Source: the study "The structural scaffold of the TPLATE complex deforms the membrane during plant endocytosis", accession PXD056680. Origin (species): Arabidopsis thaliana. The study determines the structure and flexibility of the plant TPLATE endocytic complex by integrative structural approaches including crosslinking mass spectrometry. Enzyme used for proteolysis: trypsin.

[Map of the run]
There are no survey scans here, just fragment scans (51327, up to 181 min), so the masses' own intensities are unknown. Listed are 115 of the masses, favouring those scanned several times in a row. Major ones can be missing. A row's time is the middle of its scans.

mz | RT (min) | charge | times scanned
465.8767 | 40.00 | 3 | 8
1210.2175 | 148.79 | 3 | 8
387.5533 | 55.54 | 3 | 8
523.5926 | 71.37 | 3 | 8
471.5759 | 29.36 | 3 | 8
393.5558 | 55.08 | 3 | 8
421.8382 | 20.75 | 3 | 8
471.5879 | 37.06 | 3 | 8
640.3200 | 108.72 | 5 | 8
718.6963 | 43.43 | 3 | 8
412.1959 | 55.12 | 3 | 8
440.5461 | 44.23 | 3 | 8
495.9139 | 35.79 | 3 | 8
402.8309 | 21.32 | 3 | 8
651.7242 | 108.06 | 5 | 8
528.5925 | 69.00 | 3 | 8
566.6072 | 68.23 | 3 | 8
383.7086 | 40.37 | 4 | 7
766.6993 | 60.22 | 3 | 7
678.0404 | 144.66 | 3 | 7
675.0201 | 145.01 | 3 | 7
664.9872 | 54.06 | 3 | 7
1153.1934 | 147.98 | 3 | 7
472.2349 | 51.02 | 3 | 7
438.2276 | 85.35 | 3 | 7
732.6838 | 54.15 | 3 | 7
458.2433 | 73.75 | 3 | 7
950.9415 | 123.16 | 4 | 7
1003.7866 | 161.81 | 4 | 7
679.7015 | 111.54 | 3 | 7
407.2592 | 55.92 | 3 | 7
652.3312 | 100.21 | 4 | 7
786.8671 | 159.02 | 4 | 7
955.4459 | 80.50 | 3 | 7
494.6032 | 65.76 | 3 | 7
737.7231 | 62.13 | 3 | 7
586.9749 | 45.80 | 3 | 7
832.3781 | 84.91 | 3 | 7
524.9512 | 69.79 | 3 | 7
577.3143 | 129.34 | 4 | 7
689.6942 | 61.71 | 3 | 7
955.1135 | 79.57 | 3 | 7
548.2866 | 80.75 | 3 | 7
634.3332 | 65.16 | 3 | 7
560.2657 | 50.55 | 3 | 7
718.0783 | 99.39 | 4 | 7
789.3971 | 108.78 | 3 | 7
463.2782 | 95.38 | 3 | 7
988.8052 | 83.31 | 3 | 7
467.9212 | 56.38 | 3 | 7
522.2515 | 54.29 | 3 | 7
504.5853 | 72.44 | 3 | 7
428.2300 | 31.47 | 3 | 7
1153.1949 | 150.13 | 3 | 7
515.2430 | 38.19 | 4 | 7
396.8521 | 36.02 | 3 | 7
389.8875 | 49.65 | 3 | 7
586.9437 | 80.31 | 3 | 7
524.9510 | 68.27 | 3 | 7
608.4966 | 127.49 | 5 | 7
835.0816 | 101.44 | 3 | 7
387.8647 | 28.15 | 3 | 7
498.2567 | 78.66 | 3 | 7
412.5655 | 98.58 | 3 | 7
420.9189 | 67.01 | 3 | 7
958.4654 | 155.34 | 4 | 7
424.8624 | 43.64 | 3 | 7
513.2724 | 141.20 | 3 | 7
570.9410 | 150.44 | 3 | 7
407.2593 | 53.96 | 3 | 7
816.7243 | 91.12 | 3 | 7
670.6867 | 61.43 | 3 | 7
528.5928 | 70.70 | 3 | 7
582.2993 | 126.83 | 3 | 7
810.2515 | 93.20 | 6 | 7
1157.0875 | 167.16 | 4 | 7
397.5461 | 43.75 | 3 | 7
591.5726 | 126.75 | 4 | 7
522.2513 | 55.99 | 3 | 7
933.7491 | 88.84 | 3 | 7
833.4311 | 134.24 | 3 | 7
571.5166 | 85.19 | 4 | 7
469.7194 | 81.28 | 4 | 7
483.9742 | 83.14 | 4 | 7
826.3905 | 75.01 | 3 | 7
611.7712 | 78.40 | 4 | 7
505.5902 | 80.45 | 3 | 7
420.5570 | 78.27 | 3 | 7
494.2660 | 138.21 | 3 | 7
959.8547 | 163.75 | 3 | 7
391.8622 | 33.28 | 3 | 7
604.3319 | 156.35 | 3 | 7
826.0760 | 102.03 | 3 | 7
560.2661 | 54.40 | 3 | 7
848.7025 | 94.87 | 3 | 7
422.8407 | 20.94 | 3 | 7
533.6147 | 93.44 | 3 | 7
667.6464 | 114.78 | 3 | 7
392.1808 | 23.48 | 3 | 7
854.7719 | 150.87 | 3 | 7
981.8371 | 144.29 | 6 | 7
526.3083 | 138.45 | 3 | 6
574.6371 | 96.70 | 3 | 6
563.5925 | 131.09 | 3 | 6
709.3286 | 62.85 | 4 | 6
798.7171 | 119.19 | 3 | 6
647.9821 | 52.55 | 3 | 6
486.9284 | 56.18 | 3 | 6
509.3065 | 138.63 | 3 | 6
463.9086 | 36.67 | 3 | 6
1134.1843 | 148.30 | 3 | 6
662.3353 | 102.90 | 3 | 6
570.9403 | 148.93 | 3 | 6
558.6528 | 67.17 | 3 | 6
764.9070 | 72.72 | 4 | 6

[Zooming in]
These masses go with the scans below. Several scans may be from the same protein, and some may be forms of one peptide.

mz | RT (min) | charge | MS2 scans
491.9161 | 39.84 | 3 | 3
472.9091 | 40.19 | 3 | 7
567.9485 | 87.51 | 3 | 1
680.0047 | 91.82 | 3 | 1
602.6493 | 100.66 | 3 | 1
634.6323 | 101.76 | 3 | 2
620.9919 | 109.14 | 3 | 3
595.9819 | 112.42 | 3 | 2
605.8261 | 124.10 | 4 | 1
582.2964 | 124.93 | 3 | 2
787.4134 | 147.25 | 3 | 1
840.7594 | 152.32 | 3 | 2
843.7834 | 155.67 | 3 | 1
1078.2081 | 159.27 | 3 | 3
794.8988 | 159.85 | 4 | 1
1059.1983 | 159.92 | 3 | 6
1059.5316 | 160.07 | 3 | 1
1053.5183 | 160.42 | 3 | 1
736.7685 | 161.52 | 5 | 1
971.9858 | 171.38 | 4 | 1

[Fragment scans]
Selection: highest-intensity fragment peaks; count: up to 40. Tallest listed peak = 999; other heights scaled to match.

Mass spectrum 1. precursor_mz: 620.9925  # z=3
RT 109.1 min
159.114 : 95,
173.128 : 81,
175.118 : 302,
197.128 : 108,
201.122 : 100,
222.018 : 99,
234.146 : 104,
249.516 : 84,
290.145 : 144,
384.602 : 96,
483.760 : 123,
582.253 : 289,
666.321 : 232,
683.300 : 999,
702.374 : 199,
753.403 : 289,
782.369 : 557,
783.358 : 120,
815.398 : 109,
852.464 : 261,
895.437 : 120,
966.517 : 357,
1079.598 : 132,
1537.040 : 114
Fragment matches:
175.118 → y1
290.145 → y2
582.253 → y4
683.300 → y5
782.369 → y6
895.437 → y7
753.403 → b7
852.464 → b8
966.517 → b9
483.760 → b9++
1079.598 → b10
173.128 → internal-VT-CO
201.122 → internal-VT
Likeliest peptide: FGH[Carbamidomethyl]LGLAVNLVTYEDR (uncertain) or [Carbamidomethyl]-FGHLGLAVNLVTYEDR (outside chance)
Too few site-determining ions to place the modification firmly.
From: DEAD-box ATP-dependent RNA helicase 12 (RH12, Q9M2E0) (or a close relative), if the peptide is right

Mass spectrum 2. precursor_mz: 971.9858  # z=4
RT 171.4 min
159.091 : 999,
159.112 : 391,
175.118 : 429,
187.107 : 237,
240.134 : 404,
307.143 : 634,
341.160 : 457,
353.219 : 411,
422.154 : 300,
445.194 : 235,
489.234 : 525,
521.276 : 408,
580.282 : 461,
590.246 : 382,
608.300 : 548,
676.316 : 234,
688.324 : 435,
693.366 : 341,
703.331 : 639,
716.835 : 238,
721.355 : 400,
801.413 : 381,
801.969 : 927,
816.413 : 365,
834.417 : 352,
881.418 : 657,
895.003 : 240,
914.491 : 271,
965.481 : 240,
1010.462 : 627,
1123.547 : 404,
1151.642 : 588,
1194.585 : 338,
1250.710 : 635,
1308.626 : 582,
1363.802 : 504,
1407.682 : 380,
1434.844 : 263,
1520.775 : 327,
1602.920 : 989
Fragment matches:
307.143 → y2
521.276 → y4
608.300 → y5
881.418 → y7
1010.462 → y8
1123.547 → y9
1194.585 → y10
1308.626 → y11
1407.682 → y12
1520.775 → y13
187.107 → b2
445.194 → b4
834.417 → b7
801.413 → y14-H2O++
590.246 → b5-H2O
703.331 → b6-H2O
816.413 → b7-H2O
159.112 → a2
422.154 → internal-EEY
489.234 → internal-PYID
688.324 → internal-PYIDQA
Likeliest peptide: SVEEYLLPYIDQALSDQTEAVIVNALEC[Carbamidomethyl]LSTLC[Carbamidomethyl]K (probable)
From: Serine/threonine-protein kinase VPS15 (VPS15, Q9M0E5)

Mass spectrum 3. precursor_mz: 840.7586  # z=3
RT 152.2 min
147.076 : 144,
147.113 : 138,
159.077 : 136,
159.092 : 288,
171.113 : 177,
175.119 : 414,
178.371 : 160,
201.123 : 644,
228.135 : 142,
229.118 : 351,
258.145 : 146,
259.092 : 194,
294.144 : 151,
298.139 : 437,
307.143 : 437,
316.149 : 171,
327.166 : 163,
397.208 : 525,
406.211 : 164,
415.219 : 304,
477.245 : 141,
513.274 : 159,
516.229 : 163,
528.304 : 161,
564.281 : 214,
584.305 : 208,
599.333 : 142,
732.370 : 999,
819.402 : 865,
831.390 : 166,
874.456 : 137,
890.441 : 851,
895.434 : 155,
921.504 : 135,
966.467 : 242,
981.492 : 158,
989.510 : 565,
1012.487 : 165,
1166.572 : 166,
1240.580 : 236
Fragment matches: nothing assigned
Likeliest peptide: none found

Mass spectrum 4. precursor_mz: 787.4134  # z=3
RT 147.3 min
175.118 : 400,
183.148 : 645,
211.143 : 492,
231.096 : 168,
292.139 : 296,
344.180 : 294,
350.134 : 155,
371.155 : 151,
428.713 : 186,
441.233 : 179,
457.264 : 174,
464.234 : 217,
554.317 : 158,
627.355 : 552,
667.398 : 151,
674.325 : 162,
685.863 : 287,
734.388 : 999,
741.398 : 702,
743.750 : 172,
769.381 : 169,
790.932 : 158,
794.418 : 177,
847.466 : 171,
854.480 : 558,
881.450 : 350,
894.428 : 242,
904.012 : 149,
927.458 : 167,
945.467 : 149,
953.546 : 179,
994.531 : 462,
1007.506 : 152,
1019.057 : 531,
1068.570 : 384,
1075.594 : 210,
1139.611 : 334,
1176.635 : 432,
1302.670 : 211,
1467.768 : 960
Fragment matches: nothing assigned
Likeliest peptide: no reliable match

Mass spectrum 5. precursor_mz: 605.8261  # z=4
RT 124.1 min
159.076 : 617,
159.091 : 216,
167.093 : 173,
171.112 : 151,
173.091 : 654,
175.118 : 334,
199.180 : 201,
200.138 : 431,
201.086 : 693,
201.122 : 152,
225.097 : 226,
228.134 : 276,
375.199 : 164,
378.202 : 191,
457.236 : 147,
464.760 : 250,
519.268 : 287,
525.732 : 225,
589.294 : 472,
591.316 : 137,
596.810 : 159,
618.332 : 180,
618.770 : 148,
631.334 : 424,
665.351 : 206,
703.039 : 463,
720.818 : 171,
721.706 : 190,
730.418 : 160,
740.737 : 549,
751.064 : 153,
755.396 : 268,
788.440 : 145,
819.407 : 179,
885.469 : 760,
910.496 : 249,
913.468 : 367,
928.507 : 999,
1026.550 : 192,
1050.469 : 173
Fragment matches:
175.118 → y1
519.268 → y4
618.332 → y5
755.396 → y6
378.202 → y6++
913.468 → y8
457.236 → y8++
1026.550 → y9
885.469 → y15++
665.351 → y17+++
703.039 → y18+++
740.737 → y19+++
201.086 → b2
173.091 → a2
159.076 → internal-SA
171.112 → internal-VA
201.122 → internal-LS
225.097 → internal-SH
Likeliest peptide: AEILSHPLYEQLLSAHVAC[Carbamidomethyl]LR (secure)
From: Homeobox protein knotted-1-like 3 (KNAT3, P48000) (or a close relative)

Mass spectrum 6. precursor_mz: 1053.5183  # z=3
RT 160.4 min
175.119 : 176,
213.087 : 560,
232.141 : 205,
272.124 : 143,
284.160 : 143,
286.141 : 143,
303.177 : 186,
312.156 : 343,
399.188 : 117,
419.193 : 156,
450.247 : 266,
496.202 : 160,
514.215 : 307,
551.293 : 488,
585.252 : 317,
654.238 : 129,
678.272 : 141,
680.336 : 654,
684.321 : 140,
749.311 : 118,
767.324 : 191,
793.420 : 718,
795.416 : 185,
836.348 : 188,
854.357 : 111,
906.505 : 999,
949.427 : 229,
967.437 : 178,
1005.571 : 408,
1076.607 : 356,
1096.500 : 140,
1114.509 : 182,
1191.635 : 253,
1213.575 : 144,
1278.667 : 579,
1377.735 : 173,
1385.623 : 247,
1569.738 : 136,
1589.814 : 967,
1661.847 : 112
Fragment matches:
175.119 → y1
232.141 → y2
303.177 → y3
450.247 → y4
551.293 → y5
680.336 → y6
793.420 → y7
906.505 → y8
1005.571 → y9
1076.607 → y10
1191.635 → y11
1278.667 → y12
1377.735 → y13
1589.814 → y15
795.416 → y15++
654.238 → b7
767.324 → b8
854.357 → b9
967.437 → b10
1114.509 → b11
1213.575 → b12
1385.623 → b14
1569.738 → b16
749.311 → b8-H2O
836.348 → b9-H2O
949.427 → b10-H2O
1096.500 → b11-H2O
213.087 → internal-PD
272.124 → internal-VGD
286.141 → internal-GDL
312.156 → internal-PDV
399.188 → internal-PDVS
419.193 → internal-FVGD
514.215 → internal-PDVSD
585.252 → internal-PDVSDA
Likeliest peptide: ASEN[Ammonia-loss]GPDLSIFVGDLAPDVSDAVLLETFAGR (favoured)
From: Polyadenylate-binding protein RBP47A (RBP47A, F4I3B3), if the peptide is right

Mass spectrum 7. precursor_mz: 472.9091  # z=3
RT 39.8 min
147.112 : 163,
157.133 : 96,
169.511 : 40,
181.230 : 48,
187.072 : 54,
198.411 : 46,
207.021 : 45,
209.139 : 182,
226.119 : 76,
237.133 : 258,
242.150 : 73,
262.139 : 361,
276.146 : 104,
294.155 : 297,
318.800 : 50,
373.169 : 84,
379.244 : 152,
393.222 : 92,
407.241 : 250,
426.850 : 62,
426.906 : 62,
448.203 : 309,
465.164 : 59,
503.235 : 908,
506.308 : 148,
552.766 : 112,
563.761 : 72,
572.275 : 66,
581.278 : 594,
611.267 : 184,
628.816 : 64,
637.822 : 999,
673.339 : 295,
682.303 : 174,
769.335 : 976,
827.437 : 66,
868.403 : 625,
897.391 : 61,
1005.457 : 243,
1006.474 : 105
Fragment matches:
147.112 → y1
262.139 → y2
448.203 → y4
611.267 → y5
682.303 → y6
769.335 → y7
868.403 → y8
1005.457 → y9
503.235 → y9++
552.766 → y10++
581.278 → y11++
637.822 → y12++
673.339 → y13++
373.169 → y3-H2O
572.275 → y11-H2O++
628.816 → y12-H2O++
187.072 → internal-GE
209.139 → internal-VH-CO
237.133 → internal-VH
242.150 → internal-ALG
294.155 → internal-GVH
393.222 → internal-GVHV
407.241 → internal-LGVH
465.164 → internal-YGED
Likeliest peptide: AALGVHVSAYGEDK (secure)
From: Asparagine synthetase [glutamine-hydrolyzing] 3 (ASN3, Q9LFU1)

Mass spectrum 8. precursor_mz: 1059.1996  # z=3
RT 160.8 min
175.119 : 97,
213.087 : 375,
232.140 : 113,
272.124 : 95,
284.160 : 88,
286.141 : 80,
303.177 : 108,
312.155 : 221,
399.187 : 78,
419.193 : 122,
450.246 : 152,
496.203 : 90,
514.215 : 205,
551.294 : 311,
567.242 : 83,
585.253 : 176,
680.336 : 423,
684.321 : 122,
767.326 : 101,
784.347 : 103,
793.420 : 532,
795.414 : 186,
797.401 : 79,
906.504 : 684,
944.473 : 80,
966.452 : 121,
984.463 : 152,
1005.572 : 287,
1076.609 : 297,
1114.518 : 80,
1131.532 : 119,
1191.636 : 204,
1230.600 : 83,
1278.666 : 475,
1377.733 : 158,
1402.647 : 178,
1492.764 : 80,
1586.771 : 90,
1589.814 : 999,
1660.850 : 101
Fragment matches:
175.119 → y1
232.140 → y2
303.177 → y3
450.246 → y4
551.294 → y5
680.336 → y6
793.420 → y7
906.504 → y8
1005.572 → y9
1076.609 → y10
1191.636 → y11
1278.666 → y12
1377.733 → y13
1492.764 → y14
1589.814 → y15
795.414 → y15++
1660.850 → y16
784.347 → b8
984.463 → b10
1131.532 → b11
1230.600 → b12
1402.647 → b14
1586.771 → b16
767.326 → b8-NH3
966.452 → b10-H2O
213.087 → internal-PD
272.124 → internal-VGD
286.141 → internal-GDL
312.155 → internal-PDV
399.187 → internal-PDVS
419.193 → internal-FVGD
514.215 → internal-PDVSD
585.253 → internal-PDVSDA
Likeliest peptide: ASENGPDLSIFVGDLAPDVSDAVLLETFAGR (secure)
From: Polyadenylate-binding protein RBP47A (RBP47A, F4I3B3)

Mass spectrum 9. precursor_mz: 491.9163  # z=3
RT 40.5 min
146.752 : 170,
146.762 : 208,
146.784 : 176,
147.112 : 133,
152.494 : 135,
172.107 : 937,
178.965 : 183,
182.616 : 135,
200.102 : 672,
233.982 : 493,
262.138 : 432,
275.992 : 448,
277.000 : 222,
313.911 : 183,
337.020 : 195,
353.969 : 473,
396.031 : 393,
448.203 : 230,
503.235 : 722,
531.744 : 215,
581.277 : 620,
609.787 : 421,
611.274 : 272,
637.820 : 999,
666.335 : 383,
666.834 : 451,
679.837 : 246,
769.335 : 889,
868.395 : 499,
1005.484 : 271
Compared with scan 7, the neutral mass is about 57.02 Da heavier. Recurring here: scan 7's y2, y4, y5, y7, y8, y9++, y11++ and y12++.
Fragment matches:
147.112 → y1
262.138 → y2
448.203 → y4
611.274 → y5
769.335 → y7
868.395 → y8
503.235 → y9++
581.277 → y11++
637.820 → y12++
200.102 → b2
172.107 → a2
Likeliest peptide: [Carbamidomethyl]-AALGVHVSAYGEDK (favoured)
From: Asparagine synthetase [glutamine-hydrolyzing] 3 (ASN3, Q9LFU1), if the peptide is right

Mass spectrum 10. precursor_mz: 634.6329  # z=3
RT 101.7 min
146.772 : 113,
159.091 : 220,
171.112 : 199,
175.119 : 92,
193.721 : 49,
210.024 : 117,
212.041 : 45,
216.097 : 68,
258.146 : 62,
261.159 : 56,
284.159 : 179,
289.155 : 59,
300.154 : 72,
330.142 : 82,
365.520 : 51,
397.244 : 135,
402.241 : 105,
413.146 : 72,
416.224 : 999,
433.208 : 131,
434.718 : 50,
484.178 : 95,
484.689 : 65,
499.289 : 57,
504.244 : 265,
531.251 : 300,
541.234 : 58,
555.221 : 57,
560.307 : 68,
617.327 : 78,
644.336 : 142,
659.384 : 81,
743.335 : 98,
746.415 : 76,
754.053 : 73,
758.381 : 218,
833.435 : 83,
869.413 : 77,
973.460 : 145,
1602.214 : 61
Fragment matches:
175.119 → y1
416.224 → y4
531.251 → y5
644.336 → y6
758.381 → y7
973.460 → y9
171.112 → b2
300.154 → b3
743.335 → b7
869.413 → y8-NH3
434.718 → y8-H2O++
216.097 → internal-SQ
330.142 → internal-SQN
159.091 → imm W
Likeliest peptide: AVEWDAAWSQNLDPSGR (secure)
From: Asparagine synthetase [glutamine-hydrolyzing] 3 (ASN3, Q9LFU1)

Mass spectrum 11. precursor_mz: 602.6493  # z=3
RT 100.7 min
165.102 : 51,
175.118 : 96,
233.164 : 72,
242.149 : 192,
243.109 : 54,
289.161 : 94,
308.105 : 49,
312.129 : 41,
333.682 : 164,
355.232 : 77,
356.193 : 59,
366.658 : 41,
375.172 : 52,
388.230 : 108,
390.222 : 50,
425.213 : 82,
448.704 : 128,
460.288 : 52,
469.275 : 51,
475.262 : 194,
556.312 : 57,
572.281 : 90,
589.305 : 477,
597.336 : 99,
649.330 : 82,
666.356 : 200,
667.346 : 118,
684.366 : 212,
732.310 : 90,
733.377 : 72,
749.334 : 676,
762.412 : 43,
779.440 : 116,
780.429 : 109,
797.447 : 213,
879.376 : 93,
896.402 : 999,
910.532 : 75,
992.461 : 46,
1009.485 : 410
Fragment matches:
175.118 → y1
289.161 → y2
388.230 → y3
475.262 → y4
589.305 → y5
749.334 → y6
375.172 → y6++
896.402 → y7
448.704 → y7++
1009.485 → y8
242.149 → b2
355.232 → b3
469.275 → b4
597.336 → b5
684.366 → b6
797.447 → b7
910.532 → b8
572.281 → y5-NH3
732.310 → y6-NH3
366.658 → y6-NH3++
879.376 → y7-NH3
992.461 → y8-NH3
666.356 → b6-H2O
667.346 → b6-NH3
779.440 → b7-H2O
780.429 → b7-NH3
243.109 → internal-NQ
308.105 → internal-FC[Carbamidomethyl]
356.193 → internal-QIN
Likeliest peptide: LQINQSIIFC[Carbamidomethyl]NSVNR (secure)
From: DEAD-box ATP-dependent RNA helicase 12 (RH12, Q9M2E0) (or a close relative)

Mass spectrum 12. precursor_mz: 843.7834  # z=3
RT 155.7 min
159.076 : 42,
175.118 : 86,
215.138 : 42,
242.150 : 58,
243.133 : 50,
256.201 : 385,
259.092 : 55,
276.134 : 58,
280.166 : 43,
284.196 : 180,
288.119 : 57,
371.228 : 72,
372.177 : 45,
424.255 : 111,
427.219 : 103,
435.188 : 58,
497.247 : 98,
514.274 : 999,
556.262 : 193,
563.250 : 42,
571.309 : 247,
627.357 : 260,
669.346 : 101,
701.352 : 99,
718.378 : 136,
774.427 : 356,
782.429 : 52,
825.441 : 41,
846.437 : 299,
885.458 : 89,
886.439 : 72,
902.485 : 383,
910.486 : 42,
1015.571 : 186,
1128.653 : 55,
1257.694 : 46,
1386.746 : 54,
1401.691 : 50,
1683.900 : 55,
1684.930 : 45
Fragment matches:
175.118 → y1
514.274 → y4
627.357 → y5
774.427 → y6
902.485 → y7
1015.571 → y8
1128.653 → y9
1257.694 → y10
1386.746 → y11
1683.900 → y14
284.196 → b2
371.228 → b3
571.309 → b5
718.378 → b6
846.437 → b7
1401.691 → b12
497.247 → y4-NH3
885.458 → y7-NH3
424.255 → b4-H2O
256.201 → a2
159.076 → internal-SA
215.138 → internal-LE-CO
242.150 → internal-IQ
243.133 → internal-LE
259.092 → internal-EE
276.134 → internal-FQ
288.119 → internal-SAE
372.177 → internal-LEE
427.219 → internal-PSLE
435.188 → internal-SAEF
556.262 → internal-PSLEE
669.346 → internal-PSLEEL
Likeliest peptide: [Carbamidomethyl]-LLSAEFQPSLEELIQFLPQNR (favoured)
From: DEAD-box ATP-dependent RNA helicase 12 (RH12, Q9M2E0), if the peptide is right

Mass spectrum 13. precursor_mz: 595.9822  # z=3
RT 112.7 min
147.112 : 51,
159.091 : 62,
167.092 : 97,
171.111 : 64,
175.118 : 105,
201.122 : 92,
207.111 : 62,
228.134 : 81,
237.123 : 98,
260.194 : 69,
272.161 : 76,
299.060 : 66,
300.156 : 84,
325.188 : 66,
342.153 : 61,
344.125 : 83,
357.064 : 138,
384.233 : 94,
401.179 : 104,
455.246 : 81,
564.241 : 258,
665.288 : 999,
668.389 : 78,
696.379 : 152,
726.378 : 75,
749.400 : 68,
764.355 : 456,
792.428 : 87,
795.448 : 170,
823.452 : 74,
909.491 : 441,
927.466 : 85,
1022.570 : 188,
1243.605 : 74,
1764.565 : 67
Fragment matches:
175.118 → y1
401.179 → y3
564.241 → y4
665.288 → y5
764.355 → y6
342.153 → b3
696.379 → b7
795.448 → b8
909.491 → b9
1022.570 → b10
668.389 → a7
171.111 → internal-LG
201.122 → internal-VT
228.134 → internal-NL
Likeliest peptide: FGHLGLAVNLVTYED[Dehydrated]R (favoured) or FGHLGLAVNLVTYE[Dehydrated]DR (outside chance)
Too few site-determining ions to place the modification firmly.
From: DEAD-box ATP-dependent RNA helicase 12 (RH12, Q9M2E0) (or a close relative)

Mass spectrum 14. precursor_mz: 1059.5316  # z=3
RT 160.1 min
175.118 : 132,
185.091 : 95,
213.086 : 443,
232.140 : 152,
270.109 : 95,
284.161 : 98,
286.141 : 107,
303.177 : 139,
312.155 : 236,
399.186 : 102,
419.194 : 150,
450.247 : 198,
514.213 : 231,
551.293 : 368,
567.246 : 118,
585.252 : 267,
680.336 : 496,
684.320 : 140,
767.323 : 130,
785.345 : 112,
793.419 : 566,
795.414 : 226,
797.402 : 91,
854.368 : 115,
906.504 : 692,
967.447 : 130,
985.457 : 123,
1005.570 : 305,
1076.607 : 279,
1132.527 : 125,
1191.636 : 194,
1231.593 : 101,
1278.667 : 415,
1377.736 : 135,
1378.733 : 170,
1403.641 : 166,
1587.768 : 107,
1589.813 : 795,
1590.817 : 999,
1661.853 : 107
Against scan 8, the neutral mass is about 1.00 Da heavier. Recurring here: that scan's y8, y9, y10, y11, y12, y13, y15 and y15++. Moved by the same mass: scan 8's b10 to 985.457, b11 to 1132.527, b12 to 1231.593, b14 to 1403.641, b16 to 1587.768.
Fragment matches:
175.118 → y1
232.140 → y2
303.177 → y3
450.247 → y4
551.293 → y5
680.336 → y6
793.419 → y7
906.504 → y8
1005.570 → y9
1076.607 → y10
1191.636 → y11
1278.667 → y12
1377.736 → y13
1589.813 → y15
795.414 → y15++
985.457 → b10
1132.527 → b11
1231.593 → b12
1403.641 → b14
1587.768 → b16
270.109 → b3-H2O
767.323 → b8-H2O
967.447 → b10-H2O
185.091 → internal-PD-CO
213.086 → internal-PD
286.141 → internal-GDL
312.155 → internal-PDV
399.186 → internal-PDVS
419.194 → internal-FVGD
514.213 → internal-PDVSD
585.252 → internal-PDVSDA
1378.733 → y13 isotope
1590.817 → y15 isotope
Likeliest peptide: ASEN[Deamidated]GPDLSIFVGDLAPDVSDAVLLETFAGR (probable)
From: Polyadenylate-binding protein RBP47A (RBP47A, F4I3B3)

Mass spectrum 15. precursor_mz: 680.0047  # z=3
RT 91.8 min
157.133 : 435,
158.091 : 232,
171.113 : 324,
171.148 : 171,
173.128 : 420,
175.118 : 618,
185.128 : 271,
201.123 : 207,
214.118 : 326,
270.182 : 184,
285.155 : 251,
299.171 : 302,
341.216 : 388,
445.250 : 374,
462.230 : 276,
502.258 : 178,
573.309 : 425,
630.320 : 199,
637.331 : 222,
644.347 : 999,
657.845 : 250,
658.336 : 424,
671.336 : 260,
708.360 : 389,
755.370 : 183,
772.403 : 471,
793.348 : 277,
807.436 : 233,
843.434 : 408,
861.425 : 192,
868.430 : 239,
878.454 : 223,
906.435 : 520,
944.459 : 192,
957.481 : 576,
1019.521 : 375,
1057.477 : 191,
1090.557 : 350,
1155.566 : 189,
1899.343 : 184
Fragment matches:
175.118 → y1
445.250 → y4
573.309 → y5
644.347 → y6
772.403 → y7
843.434 → y8
957.481 → y9
185.128 → b2
299.171 → b3
462.230 → b4
158.091 → y1-NH3
755.370 → y7-NH3
157.133 → a2
214.118 → internal-VN
285.155 → internal-VNA
Likeliest peptide: ALNYYEEVVNAQAQAQAR (secure)
From: Auxin response factor 2 (ARF2, Q94JM3)

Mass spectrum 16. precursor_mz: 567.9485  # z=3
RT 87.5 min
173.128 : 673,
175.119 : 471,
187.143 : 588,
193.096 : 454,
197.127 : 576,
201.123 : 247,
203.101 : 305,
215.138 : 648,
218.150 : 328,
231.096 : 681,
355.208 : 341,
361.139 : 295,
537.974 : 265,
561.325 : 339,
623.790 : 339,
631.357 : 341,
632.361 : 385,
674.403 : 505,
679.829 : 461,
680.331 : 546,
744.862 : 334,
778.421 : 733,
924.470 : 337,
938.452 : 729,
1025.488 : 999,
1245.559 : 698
Fragment matches:
218.150 → y2
355.208 → y3
631.357 → y5
778.421 → y6
938.452 → y7
1025.488 → y8
1245.559 → y10
679.829 → y11++
215.138 → b2
201.123 → y2-NH3
197.127 → b2-H2O
187.143 → a2
203.101 → internal-TE-CO
231.096 → internal-TE
680.331 → y11++ isotope
Likeliest peptide: ITELGYSC[Carbamidomethyl]FYIHAK (secure)
From: DEAD-box ATP-dependent RNA helicase 12 (RH12, Q9M2E0) (or a close relative)

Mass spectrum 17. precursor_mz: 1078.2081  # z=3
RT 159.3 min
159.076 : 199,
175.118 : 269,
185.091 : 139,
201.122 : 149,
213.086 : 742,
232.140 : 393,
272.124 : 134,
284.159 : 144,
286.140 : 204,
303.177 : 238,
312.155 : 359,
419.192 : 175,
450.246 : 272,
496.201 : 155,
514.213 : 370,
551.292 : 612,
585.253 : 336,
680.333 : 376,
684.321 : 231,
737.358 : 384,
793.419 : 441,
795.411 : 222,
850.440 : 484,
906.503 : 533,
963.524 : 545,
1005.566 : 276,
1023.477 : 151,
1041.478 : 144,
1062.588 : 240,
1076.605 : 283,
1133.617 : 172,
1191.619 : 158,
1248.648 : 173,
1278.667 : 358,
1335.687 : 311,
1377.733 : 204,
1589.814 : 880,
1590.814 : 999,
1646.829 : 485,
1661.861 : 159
Fragment matches:
175.118 → y1
232.140 → y2
303.177 → y3
450.246 → y4
551.292 → y5
680.333 → y6
793.419 → y7
906.503 → y8
1005.566 → y9
1076.605 → y10
1191.619 → y11
1278.667 → y12
1377.733 → y13
1589.814 → y15
795.411 → y15++
159.076 → b2
1041.478 → b10
1023.477 → b10-H2O
185.091 → internal-PD-CO
201.122 → internal-LS
213.086 → internal-PD
272.124 → internal-VGD
286.140 → internal-GDL
312.155 → internal-PDV
419.192 → internal-FVGD
514.213 → internal-PDVSD
585.253 → internal-PDVSDA
1590.814 → y15 isotope
Likeliest peptide: ASE[Carbamidomethyl]NGPDLSIFVGDLAPDVSDAVLLETFAGR (uncertain) or ASENGPD[Carbamidomethyl]LSIFVGDLAPDVSDAVLLETFAGR (outside chance)
Too few site-determining ions to place the modification firmly.
From: Polyadenylate-binding protein RBP47A (RBP47A, F4I3B3), if the peptide is right

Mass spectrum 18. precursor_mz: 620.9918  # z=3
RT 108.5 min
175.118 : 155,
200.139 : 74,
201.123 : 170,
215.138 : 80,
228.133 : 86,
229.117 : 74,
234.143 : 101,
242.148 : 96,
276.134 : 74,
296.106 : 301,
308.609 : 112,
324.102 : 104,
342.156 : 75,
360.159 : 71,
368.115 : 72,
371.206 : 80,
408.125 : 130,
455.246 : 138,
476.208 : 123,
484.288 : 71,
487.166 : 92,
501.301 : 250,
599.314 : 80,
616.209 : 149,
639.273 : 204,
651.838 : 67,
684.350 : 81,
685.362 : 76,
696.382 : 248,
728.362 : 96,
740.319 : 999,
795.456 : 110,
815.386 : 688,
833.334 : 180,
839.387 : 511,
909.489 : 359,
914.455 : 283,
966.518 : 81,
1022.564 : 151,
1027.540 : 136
Fragment matches:
175.118 → y1
476.208 → y3
639.273 → y4
740.319 → y5
839.387 → y6
342.156 → b3
696.382 → b7
795.456 → b8
909.489 → b9
1022.564 → b10
200.139 → internal-NL-CO
201.123 → internal-VT
228.133 → internal-NL
242.148 → internal-GLA
Likeliest peptide: FGHLGLAVNLVTYE[Carbamidomethyl]DR (uncertain) or FGHLGLAVNLVTYED[Carbamidomethyl]R (outside chance)
Too few site-determining ions to place the modification firmly.
From: DEAD-box ATP-dependent RNA helicase 12 (RH12, Q9M2E0) (or a close relative), if the peptide is right

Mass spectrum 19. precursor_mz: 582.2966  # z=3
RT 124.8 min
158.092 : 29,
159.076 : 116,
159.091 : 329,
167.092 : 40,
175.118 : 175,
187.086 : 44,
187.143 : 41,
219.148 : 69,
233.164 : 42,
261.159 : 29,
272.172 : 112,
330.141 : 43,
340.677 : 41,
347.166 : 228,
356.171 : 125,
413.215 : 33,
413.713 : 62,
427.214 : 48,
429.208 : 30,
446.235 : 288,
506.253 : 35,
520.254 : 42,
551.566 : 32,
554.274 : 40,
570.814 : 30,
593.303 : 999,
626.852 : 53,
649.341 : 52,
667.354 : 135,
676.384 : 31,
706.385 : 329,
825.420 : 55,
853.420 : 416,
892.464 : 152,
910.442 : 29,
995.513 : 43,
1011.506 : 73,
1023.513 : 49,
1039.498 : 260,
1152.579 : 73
Fragment matches: nothing assigned
Likeliest peptide: unknown

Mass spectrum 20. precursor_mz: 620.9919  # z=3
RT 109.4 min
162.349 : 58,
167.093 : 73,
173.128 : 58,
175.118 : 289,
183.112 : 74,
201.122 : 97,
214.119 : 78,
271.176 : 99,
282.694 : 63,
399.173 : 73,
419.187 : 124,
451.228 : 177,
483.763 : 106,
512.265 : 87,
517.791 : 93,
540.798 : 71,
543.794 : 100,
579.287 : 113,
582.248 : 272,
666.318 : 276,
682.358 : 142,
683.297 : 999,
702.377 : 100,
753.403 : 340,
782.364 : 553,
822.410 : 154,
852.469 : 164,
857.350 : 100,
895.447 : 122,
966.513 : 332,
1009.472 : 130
Fragment matches:
175.118 → y1
419.187 → y3
582.248 → y4
683.297 → y5
782.364 → y6
895.447 → y7
399.173 → b3
512.265 → b4
682.358 → b6
753.403 → b7
852.469 → b8
966.513 → b9
483.763 → b9++
173.128 → internal-VT-CO
183.112 → internal-VT-H2O
201.122 → internal-VT
214.119 → internal-VN
Likeliest peptide: FGH[Carbamidomethyl]LGLAVNLVTYEDR (uncertain) or [Carbamidomethyl]-FGHLGLAVNLVTYEDR (outside chance)
Too few site-determining ions to place the modification firmly.
From: DEAD-box ATP-dependent RNA helicase 12 (RH12, Q9M2E0) (or a close relative), if the peptide is right

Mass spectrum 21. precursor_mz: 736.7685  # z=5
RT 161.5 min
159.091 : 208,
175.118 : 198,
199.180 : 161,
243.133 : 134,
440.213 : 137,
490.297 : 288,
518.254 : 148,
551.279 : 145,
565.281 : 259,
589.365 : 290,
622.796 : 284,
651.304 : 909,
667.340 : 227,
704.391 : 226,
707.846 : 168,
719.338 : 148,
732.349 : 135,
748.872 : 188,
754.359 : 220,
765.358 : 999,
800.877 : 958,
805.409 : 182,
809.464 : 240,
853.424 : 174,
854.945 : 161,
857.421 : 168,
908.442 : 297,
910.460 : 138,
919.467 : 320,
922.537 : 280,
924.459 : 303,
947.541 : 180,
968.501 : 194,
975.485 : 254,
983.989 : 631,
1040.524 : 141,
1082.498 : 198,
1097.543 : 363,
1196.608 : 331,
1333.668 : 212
Fragment matches:
175.118 → y1
490.297 → y4
589.365 → y5
704.391 → y6
968.501 → y8
1097.543 → y9
1196.608 → y10
1333.668 → y11
667.340 → y11++
748.872 → y12++
805.409 → y13++
854.945 → y14++
919.467 → y15++
983.989 → y16++
1040.524 → y17++
565.281 → b9++
622.796 → b10++
651.304 → b11++
707.846 → b12++
765.358 → b13++
800.877 → b14++
857.421 → b15++
910.460 → y15-H2O++
975.485 → y16-NH3++
243.133 → internal-EL
Likeliest peptide: HHELHFTVQDGIDAIEEVIYHVETYDVTTIR (secure)
From: Asparagine synthetase [glutamine-hydrolyzing] 3 (ASN3, Q9LFU1)

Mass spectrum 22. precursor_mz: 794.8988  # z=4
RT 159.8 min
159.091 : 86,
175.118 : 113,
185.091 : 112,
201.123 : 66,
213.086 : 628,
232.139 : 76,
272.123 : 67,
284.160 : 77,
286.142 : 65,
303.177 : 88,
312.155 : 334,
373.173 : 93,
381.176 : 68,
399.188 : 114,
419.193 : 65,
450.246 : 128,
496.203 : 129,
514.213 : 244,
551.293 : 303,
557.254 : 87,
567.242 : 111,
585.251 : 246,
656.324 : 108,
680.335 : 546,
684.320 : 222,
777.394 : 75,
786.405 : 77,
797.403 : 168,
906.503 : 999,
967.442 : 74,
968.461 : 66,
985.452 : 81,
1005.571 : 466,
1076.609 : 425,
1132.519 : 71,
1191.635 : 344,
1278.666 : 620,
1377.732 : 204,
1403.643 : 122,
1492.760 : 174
The same neutral mass as scan 14, in a different charge state and at about the same time. Shared peaks include that scan's y5, y6, y8, y9, y10, y11, y12 and y13.
Fragment matches:
175.118 → y1
232.139 → y2
303.177 → y3
450.246 → y4
551.293 → y5
680.335 → y6
906.503 → y8
1005.571 → y9
1076.609 → y10
1191.635 → y11
1278.666 → y12
1377.732 → y13
1492.760 → y14
985.452 → b10
1132.519 → b11
1403.643 → b14
786.405 → y15-H2O++
967.442 → b10-H2O
185.091 → internal-PD-CO
201.123 → internal-LS
213.086 → internal-PD
272.123 → internal-VGD
286.142 → internal-GDL
312.155 → internal-PDV
373.173 → internal-VSDA
399.188 → internal-PDVS
419.193 → internal-FVGD
514.213 → internal-PDVSD
585.251 → internal-PDVSDA
Likeliest peptide: ASEN[Deamidated]GPDLSIFVGDLAPDVSDAVLLETFAGR (probable)
From: Polyadenylate-binding protein RBP47A (RBP47A, F4I3B3)

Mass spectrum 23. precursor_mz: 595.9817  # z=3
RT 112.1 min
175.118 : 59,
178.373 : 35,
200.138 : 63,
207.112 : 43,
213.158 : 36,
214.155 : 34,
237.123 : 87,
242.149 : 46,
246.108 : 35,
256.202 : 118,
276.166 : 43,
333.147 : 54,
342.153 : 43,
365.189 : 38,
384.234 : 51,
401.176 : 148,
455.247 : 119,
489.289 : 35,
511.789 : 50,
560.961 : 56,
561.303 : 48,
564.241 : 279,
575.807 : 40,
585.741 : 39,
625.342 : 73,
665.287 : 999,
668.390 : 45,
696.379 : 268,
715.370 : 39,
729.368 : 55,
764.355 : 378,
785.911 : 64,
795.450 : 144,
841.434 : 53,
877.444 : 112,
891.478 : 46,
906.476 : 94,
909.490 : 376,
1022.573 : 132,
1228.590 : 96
Fragment matches:
175.118 → y1
401.176 → y3
564.241 → y4
665.287 → y5
333.147 → y5++
764.355 → y6
877.444 → y7
342.153 → b3
625.342 → b6
696.379 → b7
795.450 → b8
909.490 → b9
1022.573 → b10
511.789 → b10++
891.478 → b9-H2O
213.158 → internal-LV
242.149 → internal-GLA
365.189 → internal-GHLG
Likeliest peptide: FGHLGLAVNLVTYED[Dehydrated]R (favoured) or FGHLGLAVNLVTYE[Dehydrated]DR (outside chance)
Too few site-determining ions to place the modification firmly.
From: DEAD-box ATP-dependent RNA helicase 12 (RH12, Q9M2E0) (or a close relative)

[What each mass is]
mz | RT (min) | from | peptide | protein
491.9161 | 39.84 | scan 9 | [Carbamidomethyl]-AALGVHVSAYGEDK (uncertain) | ASN3, if the peptide is right
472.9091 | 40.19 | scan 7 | AALGVHVSAYGEDK | ASN3
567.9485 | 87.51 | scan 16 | ITELGYSC[Carbamidomethyl]FYIHAK | RH12 (or a close relative)
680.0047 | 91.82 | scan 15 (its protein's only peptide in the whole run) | ALNYYEEVVNAQAQAQAR | ARF2 (rests on one peptide)
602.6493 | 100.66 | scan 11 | LQINQSIIFC[Carbamidomethyl]NSVNR | RH12 (or a close relative)
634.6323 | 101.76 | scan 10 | AVEWDAAWSQNLDPSGR | ASN3
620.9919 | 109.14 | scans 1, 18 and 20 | FGH[Carbamidomethyl]LGLAVNLVTYEDR (uncertain) | RH12 (or a close relative), if the peptide is right
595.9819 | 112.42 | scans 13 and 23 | FGHLGLAVNLVTYED[Dehydrated]R (site uncertain) | RH12 (or a close relative)
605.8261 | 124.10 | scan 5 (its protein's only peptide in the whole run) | AEILSHPLYEQLLSAHVAC[Carbamidomethyl]LR | KNAT3 (or a close relative) (rests on one peptide)
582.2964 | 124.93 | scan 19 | unassigned | -
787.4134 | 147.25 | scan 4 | unassigned | -
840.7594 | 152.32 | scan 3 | unassigned | -
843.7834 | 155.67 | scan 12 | [Carbamidomethyl]-LLSAEFQPSLEELIQFLPQNR (uncertain) | RH12, if the peptide is right
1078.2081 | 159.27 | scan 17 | ASE[Carbamidomethyl]NGPDLSIFVGDLAPDVSDAVLLETFAGR (only a guess) | RBP47A, if the peptide is right
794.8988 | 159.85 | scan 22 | ASEN[Deamidated]GPDLSIFVGDLAPDVSDAVLLETFAGR | RBP47A
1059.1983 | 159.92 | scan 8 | ASENGPDLSIFVGDLAPDVSDAVLLETFAGR | RBP47A
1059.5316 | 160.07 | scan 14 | ASEN[Deamidated]GPDLSIFVGDLAPDVSDAVLLETFAGR | RBP47A
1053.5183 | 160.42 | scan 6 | ASEN[Ammonia-loss]GPDLSIFVGDLAPDVSDAVLLETFAGR (uncertain) | RBP47A, if the peptide is right
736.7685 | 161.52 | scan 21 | HHELHFTVQDGIDAIEEVIYHVETYDVTTIR | ASN3
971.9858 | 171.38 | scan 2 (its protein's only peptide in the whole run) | SVEEYLLPYIDQALSDQTEAVIVNALEC[Carbamidomethyl]LSTLC[Carbamidomethyl]K | VPS15 (rests on one peptide)

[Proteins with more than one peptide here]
- Scans 7, 10 and 21: 3 peptides of Asparagine synthetase [glutamine-hydrolyzing] 3 (ASN3, Q9LFU1). These scans cover residues 289-319 and 528-558 of its 578 residues. Scan 9 may belong here too.
- Scans 11, 13, 16 and 23: 3 peptides of DEAD-box ATP-dependent RNA helicase 12 (RH12, Q9M2E0). These scans cover residues 359-373, 381-394 and 455-470 of its 498 residues. Each could also come from a close relative. Scans 1, 12, 18 and 20 may belong here too.